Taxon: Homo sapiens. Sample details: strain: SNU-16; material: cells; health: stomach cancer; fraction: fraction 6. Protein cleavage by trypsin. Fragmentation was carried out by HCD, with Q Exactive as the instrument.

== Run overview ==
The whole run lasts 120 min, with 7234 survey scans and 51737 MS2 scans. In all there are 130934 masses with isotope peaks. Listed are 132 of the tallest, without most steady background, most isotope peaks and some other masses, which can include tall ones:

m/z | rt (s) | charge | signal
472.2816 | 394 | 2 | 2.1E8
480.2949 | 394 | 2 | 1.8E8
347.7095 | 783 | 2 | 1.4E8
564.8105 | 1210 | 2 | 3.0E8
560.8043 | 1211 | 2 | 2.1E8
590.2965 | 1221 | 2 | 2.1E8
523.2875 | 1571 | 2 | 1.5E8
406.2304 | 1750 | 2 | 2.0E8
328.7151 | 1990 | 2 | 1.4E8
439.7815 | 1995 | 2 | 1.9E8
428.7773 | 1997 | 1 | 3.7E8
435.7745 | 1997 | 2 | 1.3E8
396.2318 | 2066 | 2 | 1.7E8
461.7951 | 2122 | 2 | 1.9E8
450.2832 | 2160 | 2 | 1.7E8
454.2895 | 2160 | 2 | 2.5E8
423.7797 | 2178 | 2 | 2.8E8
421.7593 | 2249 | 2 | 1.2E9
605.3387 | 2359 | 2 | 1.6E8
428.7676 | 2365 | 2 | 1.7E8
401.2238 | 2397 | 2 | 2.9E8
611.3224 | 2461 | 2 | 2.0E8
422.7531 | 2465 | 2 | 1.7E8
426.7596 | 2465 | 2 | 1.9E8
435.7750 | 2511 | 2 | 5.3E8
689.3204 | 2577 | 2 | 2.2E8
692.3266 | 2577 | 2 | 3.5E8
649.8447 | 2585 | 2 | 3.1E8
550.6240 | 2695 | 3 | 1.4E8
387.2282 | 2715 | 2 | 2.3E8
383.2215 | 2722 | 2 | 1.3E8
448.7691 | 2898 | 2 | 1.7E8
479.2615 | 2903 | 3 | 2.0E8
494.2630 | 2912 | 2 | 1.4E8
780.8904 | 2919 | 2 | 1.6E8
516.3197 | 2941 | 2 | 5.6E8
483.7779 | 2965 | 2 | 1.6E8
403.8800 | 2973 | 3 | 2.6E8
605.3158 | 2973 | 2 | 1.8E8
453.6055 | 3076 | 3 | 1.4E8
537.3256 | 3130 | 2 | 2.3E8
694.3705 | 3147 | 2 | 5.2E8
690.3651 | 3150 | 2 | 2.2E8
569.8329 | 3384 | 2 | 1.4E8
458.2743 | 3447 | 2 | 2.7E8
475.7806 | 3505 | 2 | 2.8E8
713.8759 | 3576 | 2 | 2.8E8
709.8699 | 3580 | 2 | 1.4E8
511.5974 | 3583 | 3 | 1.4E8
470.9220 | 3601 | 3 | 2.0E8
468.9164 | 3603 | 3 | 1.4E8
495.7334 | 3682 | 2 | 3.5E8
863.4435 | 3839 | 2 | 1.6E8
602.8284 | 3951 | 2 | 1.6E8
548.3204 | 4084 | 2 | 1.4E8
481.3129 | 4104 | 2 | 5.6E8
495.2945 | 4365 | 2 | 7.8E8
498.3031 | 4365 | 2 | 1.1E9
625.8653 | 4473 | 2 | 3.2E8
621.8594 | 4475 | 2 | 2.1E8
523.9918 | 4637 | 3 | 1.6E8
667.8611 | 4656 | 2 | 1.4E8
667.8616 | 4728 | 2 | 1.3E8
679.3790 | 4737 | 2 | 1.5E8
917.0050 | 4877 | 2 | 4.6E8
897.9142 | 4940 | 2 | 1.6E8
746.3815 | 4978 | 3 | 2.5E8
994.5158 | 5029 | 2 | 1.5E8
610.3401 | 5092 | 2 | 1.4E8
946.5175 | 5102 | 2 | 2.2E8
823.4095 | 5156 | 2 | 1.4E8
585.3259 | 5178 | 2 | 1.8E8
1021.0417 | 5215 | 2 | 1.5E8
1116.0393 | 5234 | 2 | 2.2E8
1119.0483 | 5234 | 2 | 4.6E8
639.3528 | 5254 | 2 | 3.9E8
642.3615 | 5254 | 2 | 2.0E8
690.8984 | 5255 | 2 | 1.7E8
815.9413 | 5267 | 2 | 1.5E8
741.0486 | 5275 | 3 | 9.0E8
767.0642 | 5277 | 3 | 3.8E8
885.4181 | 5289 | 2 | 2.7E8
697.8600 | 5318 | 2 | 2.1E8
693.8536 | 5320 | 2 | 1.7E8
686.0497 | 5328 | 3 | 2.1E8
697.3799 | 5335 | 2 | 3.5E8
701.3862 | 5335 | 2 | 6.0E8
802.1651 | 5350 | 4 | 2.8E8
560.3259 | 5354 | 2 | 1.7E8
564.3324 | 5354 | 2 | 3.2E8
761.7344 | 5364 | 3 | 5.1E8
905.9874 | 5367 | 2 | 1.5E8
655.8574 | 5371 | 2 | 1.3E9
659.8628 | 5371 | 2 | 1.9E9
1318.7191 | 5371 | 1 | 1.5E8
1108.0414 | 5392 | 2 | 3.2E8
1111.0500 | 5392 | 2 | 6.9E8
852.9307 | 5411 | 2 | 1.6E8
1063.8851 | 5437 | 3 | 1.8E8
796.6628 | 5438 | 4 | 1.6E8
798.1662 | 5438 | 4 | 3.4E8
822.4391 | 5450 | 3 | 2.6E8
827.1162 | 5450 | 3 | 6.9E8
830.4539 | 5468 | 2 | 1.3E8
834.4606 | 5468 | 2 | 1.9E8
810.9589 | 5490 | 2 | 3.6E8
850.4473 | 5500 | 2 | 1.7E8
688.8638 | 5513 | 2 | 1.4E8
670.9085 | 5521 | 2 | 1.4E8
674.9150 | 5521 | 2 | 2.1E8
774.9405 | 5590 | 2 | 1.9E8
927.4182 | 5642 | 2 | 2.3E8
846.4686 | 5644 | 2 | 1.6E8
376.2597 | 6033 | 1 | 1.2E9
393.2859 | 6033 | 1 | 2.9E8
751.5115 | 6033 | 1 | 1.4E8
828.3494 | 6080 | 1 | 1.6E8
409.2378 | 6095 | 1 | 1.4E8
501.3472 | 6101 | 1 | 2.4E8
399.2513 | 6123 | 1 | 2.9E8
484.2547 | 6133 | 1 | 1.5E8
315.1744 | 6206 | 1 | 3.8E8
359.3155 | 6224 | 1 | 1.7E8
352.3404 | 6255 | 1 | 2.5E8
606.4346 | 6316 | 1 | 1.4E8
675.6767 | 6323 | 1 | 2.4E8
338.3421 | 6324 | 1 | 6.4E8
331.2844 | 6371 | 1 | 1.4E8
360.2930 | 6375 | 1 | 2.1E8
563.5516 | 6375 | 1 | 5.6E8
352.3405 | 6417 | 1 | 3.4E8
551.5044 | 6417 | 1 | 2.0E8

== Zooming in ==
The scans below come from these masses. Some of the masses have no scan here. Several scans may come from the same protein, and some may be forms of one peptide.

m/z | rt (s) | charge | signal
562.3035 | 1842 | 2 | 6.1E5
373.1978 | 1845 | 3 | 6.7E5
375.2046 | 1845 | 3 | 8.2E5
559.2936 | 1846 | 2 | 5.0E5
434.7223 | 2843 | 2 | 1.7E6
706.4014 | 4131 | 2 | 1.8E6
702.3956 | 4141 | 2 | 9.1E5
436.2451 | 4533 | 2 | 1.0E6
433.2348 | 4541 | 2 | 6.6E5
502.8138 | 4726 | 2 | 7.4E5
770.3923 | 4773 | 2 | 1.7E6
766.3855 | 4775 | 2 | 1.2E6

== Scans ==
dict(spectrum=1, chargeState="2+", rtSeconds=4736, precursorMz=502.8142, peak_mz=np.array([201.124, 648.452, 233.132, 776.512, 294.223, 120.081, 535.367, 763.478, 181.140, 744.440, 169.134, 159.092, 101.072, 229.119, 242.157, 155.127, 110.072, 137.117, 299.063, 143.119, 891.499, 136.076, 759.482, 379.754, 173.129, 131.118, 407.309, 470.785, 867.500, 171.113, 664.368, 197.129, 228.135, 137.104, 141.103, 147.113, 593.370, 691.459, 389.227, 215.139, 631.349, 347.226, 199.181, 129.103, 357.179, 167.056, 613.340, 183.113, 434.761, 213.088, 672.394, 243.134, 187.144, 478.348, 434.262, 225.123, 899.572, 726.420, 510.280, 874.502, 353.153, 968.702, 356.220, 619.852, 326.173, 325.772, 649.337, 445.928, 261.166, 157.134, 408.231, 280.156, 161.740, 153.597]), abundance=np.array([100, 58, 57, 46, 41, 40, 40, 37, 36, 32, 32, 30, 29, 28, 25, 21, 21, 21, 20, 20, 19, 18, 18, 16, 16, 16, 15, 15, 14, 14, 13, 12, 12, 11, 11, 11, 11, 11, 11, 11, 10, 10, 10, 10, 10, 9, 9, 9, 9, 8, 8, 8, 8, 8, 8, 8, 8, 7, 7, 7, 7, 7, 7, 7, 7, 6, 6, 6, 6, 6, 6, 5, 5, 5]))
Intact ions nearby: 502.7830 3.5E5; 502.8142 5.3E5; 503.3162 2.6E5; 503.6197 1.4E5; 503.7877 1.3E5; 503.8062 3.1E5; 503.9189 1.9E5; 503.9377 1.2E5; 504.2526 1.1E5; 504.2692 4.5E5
Labelled peaks: imm Q = 101.072, y_1 = 181.140, a_2 = 201.124, b_2 = 229.119, y_2 = 294.223, b_3 = 357.179, y_3 = 407.309, y_4 = 535.367, y_5 = 648.452, y_6-NH3 = 759.482, y_6 = 776.512
Peptide matches:
* DLQLQILR[+6.0201] - 99%

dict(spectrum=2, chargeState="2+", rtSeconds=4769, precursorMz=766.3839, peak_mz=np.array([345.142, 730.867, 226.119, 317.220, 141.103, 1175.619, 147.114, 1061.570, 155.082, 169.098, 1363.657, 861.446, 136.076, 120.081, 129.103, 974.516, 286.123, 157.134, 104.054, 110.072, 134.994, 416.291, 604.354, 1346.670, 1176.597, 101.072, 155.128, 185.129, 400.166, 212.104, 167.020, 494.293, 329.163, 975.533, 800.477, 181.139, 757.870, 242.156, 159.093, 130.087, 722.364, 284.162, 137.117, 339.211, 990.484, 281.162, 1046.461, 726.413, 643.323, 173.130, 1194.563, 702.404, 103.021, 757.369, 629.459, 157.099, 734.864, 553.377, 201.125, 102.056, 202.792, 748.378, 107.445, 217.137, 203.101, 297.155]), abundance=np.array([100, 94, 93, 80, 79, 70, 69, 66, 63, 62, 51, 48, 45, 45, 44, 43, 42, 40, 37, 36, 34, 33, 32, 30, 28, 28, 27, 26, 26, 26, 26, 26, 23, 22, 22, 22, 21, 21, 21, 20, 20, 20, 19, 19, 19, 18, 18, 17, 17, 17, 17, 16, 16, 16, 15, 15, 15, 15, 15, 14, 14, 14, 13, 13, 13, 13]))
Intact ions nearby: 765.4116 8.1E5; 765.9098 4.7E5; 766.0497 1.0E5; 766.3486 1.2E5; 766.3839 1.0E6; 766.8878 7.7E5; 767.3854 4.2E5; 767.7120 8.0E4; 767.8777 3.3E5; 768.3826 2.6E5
Labelled peaks: imm Q = 101.072, imm E = 102.056, imm M = 104.054, y_1-H2O = 129.103, y_1-NH3 = 130.087, a_2 = 141.103, y_1 = 147.114, internal PG = 155.082, internal VG = 157.099, b_2 = 169.098, internal SL-CO = 173.130, internal SL = 201.125, b_3 = 226.119, internal PGM = 286.123, y_3 = 317.220, internal PGMN = 400.166, y_4 = 416.291, y_6 = 604.354, y_14-NH3²⁺ = 722.364, y_14²⁺ = 730.867, precursor-H2O²⁺ = 757.369, precursor-NH3²⁺ = 757.870, y_8 = 861.446, y_10 = 1061.570, y_11 = 1175.619, y_13-NH3 = 1346.670, y_13 = 1363.657
Peptide matches:
* APGMNSLEQGMVGLK - 99%

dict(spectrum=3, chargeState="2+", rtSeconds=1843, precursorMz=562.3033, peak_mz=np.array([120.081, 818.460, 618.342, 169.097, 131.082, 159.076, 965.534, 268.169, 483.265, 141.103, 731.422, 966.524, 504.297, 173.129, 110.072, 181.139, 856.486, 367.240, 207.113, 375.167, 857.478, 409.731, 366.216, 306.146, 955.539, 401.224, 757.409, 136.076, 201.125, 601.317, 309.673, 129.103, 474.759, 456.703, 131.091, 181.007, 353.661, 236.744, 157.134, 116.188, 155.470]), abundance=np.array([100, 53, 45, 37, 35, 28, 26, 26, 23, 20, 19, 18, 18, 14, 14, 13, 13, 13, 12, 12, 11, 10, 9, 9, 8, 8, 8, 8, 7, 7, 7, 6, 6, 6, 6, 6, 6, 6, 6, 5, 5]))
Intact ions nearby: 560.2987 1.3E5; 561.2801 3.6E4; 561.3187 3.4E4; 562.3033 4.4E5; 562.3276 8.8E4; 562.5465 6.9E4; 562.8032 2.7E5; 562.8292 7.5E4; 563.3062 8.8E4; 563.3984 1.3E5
Labelled peaks: imm H = 110.072, imm F = 120.081, a_2 = 131.082, b_2 = 159.076, internal SI-CO = 173.129, y_1 = 181.139, internal SI = 201.125, y_2 = 268.169, b_3 = 306.146, y_5²⁺ = 309.673, y_6²⁺ = 366.216, y_3 = 367.240, b_4-H2O = 375.167, y_7-NH3²⁺ = 401.224, y_7²⁺ = 409.731, y_8-NH3²⁺ = 474.759, y_8²⁺ = 483.265, y_4 = 504.297, y_5-NH3 = 601.317, y_5 = 618.342, y_6 = 731.422, y_7 = 818.460, y_8 = 965.534
Peptide matches:
* SAFSINHVSR[+6.0201] - 99%

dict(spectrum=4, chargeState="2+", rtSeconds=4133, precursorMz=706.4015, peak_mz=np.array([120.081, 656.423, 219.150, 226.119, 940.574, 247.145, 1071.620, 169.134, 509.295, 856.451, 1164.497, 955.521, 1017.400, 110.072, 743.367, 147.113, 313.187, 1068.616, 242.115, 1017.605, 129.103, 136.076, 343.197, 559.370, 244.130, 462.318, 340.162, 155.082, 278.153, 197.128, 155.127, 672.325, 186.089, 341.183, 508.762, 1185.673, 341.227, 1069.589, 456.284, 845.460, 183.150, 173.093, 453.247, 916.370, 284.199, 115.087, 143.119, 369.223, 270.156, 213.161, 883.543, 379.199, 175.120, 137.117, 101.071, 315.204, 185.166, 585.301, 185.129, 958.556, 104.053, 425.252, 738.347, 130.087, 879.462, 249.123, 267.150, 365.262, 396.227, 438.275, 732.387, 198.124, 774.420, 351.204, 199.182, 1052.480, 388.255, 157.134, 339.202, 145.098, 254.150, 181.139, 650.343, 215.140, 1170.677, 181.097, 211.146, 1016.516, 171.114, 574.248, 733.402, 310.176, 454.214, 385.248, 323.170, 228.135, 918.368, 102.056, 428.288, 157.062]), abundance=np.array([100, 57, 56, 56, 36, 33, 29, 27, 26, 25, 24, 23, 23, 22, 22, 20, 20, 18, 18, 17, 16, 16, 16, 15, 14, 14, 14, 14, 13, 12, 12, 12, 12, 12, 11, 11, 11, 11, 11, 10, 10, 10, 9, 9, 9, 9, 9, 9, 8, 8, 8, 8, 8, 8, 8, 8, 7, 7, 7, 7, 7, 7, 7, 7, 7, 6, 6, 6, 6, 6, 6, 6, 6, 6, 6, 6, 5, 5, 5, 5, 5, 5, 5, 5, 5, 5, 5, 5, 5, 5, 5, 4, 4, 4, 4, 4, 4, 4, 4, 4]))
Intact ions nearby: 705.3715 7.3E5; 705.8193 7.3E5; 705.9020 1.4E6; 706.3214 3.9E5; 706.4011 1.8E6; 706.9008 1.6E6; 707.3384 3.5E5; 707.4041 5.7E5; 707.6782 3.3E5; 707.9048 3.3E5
Labelled peaks: imm M = 104.053, y_1-H2O = 137.117, y_1 = 155.127, b_3 = 242.115, a_4 = 313.187, b_4-H2O = 323.170, b_4 = 341.183, y_3 = 365.262, b_5-H2O = 454.214, y_4 = 462.318, y_5 = 559.370, y_6 = 656.423, y_9 = 883.543, y_10 = 940.574, y_11 = 1071.620, y_12 = 1170.677
Peptide matches:
* SGPVMGGGLPPPPIK[+8.0142] - 99%

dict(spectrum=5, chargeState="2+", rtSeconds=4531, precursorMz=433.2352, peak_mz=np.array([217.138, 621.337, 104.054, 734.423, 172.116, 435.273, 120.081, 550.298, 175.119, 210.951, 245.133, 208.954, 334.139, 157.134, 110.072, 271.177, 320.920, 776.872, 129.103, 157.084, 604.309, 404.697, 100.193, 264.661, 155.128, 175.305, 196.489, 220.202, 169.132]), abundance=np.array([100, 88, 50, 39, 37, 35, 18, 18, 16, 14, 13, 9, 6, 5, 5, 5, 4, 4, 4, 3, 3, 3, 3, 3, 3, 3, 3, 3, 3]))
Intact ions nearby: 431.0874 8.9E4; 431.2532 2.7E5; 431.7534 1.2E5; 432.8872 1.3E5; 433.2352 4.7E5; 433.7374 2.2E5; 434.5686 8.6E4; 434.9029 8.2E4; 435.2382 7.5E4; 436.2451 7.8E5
Labelled peaks: imm M = 104.054, imm F = 120.081, y_1 = 175.119, a_2 = 217.138, b_2 = 245.133, y_2-NH3 = 271.177, internal ADF = 334.139, y_3 = 435.273, y_4 = 550.298, y_5-NH3 = 604.309, y_5 = 621.337, y_6 = 734.423
Peptide matches:
* MIADFLR - 50%
* MLADFLR - 50%
Mass alone cannot separate the I and L versions.

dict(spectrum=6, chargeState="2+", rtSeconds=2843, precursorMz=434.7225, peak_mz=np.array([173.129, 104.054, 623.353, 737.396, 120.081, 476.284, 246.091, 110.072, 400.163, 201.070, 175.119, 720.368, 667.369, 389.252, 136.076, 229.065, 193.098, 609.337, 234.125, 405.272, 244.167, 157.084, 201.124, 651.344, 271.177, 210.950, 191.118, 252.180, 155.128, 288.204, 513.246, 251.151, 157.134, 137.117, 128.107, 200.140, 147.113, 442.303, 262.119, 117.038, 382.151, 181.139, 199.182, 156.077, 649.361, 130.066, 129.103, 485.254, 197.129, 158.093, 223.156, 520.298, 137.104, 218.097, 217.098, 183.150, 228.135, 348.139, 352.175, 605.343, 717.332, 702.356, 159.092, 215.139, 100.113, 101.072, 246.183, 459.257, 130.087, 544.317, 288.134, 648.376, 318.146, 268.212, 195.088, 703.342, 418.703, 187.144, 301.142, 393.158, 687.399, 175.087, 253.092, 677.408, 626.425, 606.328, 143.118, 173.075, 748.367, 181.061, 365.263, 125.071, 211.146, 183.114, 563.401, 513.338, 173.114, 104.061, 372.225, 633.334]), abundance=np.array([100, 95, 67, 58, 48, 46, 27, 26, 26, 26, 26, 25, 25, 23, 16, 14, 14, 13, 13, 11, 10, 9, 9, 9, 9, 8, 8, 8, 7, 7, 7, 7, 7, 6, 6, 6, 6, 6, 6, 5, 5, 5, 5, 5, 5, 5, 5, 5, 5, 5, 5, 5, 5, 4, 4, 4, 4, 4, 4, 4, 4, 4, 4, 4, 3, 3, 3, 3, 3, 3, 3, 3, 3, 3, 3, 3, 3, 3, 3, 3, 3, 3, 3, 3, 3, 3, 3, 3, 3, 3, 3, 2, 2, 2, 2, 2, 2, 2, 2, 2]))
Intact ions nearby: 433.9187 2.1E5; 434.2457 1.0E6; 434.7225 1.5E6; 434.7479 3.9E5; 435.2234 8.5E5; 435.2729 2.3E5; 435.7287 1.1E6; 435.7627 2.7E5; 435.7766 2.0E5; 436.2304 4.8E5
Labelled peaks: imm M = 104.054, imm F = 120.081, y_1-NH3 = 158.093, y_1 = 175.119, internal TL-CO = 187.144, internal TL-H2O = 197.129, internal TL = 215.139, a_2 = 218.097, b_2-NH3 = 229.065, internal NF-CO = 234.125, b_2 = 246.091, internal NF = 262.119, y_2-NH3 = 271.177, y_2 = 288.204, y_3-NH3 = 372.225, y_3 = 389.252, b_3 = 393.158, y_4-NH3 = 459.257, y_4 = 476.284, y_5-H2O = 605.343, y_5-NH3 = 606.328, y_5 = 623.353, y_6-NH3 = 720.368, y_6 = 737.396
Peptide matches:
* MNFSTLR - 99%

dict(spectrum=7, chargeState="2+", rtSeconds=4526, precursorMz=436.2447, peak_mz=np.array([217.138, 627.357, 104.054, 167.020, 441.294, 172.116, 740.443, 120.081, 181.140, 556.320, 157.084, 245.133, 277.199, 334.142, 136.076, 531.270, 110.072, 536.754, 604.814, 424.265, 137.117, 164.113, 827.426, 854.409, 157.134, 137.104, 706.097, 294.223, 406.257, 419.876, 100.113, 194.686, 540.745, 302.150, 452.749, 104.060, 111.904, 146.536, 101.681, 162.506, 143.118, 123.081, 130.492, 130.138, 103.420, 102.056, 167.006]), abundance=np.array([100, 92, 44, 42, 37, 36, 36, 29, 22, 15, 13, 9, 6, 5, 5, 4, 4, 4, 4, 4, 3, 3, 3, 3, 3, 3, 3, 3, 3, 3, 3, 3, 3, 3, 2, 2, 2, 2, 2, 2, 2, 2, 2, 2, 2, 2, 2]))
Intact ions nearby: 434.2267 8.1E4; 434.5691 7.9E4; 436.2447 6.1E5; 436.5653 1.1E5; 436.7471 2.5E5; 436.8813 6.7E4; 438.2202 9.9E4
Labelled peaks: imm M = 104.054, imm F = 120.081, y_1-NH3 = 164.113, y_1 = 181.140, a_2 = 217.138, b_2 = 245.133, y_2-NH3 = 277.199, y_2 = 294.223, internal ADF = 334.142, y_3-NH3 = 424.265, y_3 = 441.294, y_4 = 556.320, y_5 = 627.357, y_6 = 740.443
Peptide matches:
* MIADFLR[+6.0201] - 50%
* MLADFLR[+6.0201] - 50%
Mass alone cannot separate the I and L versions.

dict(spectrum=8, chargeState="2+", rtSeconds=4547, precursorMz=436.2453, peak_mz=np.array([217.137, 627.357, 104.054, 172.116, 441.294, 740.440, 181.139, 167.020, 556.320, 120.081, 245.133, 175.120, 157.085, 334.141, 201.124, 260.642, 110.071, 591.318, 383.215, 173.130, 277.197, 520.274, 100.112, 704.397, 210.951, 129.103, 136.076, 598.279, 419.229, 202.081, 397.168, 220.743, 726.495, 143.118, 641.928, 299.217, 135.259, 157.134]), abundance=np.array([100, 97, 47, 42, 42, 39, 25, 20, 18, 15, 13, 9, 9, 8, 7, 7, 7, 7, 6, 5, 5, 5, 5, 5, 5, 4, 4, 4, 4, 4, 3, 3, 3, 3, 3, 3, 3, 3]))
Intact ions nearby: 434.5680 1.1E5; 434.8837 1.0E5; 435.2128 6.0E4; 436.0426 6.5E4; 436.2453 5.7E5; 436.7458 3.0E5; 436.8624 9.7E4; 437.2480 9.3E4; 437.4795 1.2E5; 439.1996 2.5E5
Labelled peaks: imm M = 104.054, imm F = 120.081, y_1 = 181.139, a_2 = 217.137, b_2 = 245.133, y_2-NH3 = 277.197, internal ADF = 334.141, y_3 = 441.294, y_4 = 556.320, y_5 = 627.357, y_6 = 740.440
Peptide matches:
* MIADFLR[+6.0201] - 50%
* MLADFLR[+6.0201] - 50%
Mass alone cannot separate the I and L versions.

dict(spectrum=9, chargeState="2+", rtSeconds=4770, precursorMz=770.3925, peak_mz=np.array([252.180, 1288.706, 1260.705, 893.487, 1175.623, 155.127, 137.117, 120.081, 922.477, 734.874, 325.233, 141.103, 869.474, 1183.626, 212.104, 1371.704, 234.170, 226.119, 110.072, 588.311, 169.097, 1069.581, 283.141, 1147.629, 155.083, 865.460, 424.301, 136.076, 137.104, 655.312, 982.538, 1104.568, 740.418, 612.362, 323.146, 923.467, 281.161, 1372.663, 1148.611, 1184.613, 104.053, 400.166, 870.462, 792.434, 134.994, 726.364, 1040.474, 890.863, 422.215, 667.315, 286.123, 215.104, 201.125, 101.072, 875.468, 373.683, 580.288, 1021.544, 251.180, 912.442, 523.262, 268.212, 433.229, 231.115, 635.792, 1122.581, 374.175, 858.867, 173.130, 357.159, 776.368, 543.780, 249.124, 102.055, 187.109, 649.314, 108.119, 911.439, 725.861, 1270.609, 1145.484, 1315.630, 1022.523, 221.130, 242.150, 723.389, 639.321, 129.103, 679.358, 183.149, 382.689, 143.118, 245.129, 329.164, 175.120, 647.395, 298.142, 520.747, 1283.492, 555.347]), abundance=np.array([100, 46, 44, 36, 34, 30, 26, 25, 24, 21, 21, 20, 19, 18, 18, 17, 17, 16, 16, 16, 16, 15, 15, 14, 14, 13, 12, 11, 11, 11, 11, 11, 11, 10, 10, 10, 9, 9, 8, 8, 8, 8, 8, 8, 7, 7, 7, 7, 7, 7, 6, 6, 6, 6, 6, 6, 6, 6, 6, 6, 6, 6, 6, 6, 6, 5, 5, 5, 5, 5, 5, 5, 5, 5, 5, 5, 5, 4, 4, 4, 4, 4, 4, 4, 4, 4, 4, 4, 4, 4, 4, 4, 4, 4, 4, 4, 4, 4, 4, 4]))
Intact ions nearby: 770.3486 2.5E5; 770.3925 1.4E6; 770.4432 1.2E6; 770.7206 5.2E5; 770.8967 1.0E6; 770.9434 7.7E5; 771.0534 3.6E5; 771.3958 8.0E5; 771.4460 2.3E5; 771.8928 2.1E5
Against scan 2, the neutral mass is about 8.02 Da heavier. Recurring here: scan 2's b_2 and b_3. Shifted by that mass: that scan's y_1 to 155.127, y_3 to 325.233, y_4 to 424.301, y_6 to 612.362, y_8 to 869.474.
Labelled peaks: imm Q = 101.072, imm E = 102.055, imm M = 104.053, y_1-H2O = 137.117, a_2 = 141.103, y_1 = 155.127, b_2 = 169.097, b_3 = 226.119, y_2 = 268.212, internal PGM = 286.123, y_3 = 325.233, a_4 = 329.164, b_4 = 357.159, internal PGMN = 400.166, y_4 = 424.301, y_5 = 555.347, y_6 = 612.362, y_7-NH3 = 723.389, y_14-H2O²⁺ = 725.861, y_14-NH3²⁺ = 726.364, y_14²⁺ = 734.874, y_7 = 740.418, y_8 = 869.474, y_9 = 982.538, y_10 = 1069.581, y_11 = 1183.626
Peptide matches:
* APGMNSLEQGMVGLK[+8.0142] - 99%

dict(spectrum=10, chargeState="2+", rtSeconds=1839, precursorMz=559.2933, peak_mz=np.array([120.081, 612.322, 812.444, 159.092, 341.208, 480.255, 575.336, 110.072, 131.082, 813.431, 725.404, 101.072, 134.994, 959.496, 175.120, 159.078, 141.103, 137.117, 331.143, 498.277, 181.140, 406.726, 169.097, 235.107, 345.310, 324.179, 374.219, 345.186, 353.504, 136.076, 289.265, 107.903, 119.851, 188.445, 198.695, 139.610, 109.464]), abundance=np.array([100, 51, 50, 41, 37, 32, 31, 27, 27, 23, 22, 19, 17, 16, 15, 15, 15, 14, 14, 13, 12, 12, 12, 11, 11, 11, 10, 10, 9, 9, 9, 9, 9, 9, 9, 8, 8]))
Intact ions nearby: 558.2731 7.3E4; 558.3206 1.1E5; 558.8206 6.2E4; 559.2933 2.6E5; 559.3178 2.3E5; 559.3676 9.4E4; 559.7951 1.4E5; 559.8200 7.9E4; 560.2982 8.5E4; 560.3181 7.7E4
Relative to scan 3, the neutral mass is about 6.02 Da lighter. Recurring here: scan 3's b_2. Moved by the same mass: scan 3's y_1 to 175.120, y_4 to 498.277, y_5 to 612.322, y_6 to 725.404, y_7 to 812.444.
Labelled peaks: imm H = 110.072, imm F = 120.081, a_2 = 131.082, b_2 = 159.078, y_1 = 175.120, internal FS = 235.107, y_7²⁺ = 406.726, y_8²⁺ = 480.255, y_4 = 498.277, y_5 = 612.322, y_6 = 725.404, y_7 = 812.444, y_8 = 959.496
Peptide matches:
* SAFSINHVSR - 99%

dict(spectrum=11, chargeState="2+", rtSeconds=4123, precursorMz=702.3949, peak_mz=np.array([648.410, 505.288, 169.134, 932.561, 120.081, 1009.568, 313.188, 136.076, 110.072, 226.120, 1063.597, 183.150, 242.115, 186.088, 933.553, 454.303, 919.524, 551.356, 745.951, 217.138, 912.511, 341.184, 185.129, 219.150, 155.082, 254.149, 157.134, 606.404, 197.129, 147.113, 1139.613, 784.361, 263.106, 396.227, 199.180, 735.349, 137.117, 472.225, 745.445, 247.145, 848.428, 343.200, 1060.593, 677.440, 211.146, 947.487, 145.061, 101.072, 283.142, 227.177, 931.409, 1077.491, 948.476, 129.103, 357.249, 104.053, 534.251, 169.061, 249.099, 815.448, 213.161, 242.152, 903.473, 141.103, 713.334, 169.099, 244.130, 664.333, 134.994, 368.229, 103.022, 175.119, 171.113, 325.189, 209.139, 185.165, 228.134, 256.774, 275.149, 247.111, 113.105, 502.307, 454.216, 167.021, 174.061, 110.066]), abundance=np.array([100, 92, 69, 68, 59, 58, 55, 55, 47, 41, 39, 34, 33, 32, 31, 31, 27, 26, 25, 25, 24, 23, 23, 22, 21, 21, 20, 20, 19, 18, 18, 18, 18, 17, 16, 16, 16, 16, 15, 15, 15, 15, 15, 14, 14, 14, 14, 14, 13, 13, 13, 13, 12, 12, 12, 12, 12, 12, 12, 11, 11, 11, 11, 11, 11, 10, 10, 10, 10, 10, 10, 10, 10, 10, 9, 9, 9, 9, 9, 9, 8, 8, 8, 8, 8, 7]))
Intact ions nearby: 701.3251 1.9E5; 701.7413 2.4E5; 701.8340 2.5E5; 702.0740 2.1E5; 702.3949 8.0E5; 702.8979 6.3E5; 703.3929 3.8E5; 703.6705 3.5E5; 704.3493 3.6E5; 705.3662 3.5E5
Compared with scan 4, this peptide measures about 8.01 Da lighter. The peaks in common include scan 4's b_3 and b_4. Moved by the same mass: scan 4's y_1 to 147.113, y_3 to 357.249, y_4 to 454.303, y_5 to 551.356, y_6 to 648.410.
Labelled peaks: imm M = 104.053, y_1-H2O = 129.103, b_2 = 145.061, y_1 = 147.113, internal GGL = 228.134, b_3 = 242.115, internal GPV = 254.149, a_4 = 313.188, internal GGLP = 325.189, b_4 = 341.184, y_3 = 357.249, b_5-H2O = 454.216, y_4 = 454.303, b_5 = 472.225, internal PPPPI = 502.307, y_5 = 551.356, y_6 = 648.410, y_10 = 932.561, y_11 = 1063.597
Peptide matches:
* SGPVMGGGLPPPPIK - 99%

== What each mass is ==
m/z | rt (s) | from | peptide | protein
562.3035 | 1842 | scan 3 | SAFSINHVSR[+6.0201] | SUN1
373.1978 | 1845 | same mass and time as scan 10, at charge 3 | SAFSINHVSR | SUN1
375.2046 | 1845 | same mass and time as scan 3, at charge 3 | SAFSINHVSR[+6.0201] | SUN1
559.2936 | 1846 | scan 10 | SAFSINHVSR | SUN1
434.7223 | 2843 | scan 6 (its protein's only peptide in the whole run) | MNFSTLR | POMP (rests on one peptide)
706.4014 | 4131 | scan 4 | SGPVMGGGLPPPPIK[+8.0142] | YTHDF1
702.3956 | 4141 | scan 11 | SGPVMGGGLPPPPIK | YTHDF1
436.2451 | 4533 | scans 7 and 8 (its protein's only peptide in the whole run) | MIADFLR[+6.0201] (I or L uncertain) | OR4K3 (or a close relative) (rests on one peptide)
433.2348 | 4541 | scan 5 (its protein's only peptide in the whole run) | MIADFLR (I or L uncertain) | OR4K3 (or a close relative) (rests on one peptide)
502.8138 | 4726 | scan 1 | DLQLQILR[+6.0201] | SUN1
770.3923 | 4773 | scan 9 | APGMNSLEQGMVGLK[+8.0142] | YTHDF1
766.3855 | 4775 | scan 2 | APGMNSLEQGMVGLK | YTHDF1

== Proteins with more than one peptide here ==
- Scans 1, 3 and 10: 2 peptides of SUN domain-containing protein 1 (SUN1, O94901). These scans cover residues 100-109 and 553-560 of its 785 residues.
- Scans 2, 4, 9 and 11: 2 peptides of YTH domain-containing family protein 1 (YTHDF1, Q9BYJ9). These scans cover residues 177-191 and 252-266 of its 559 residues.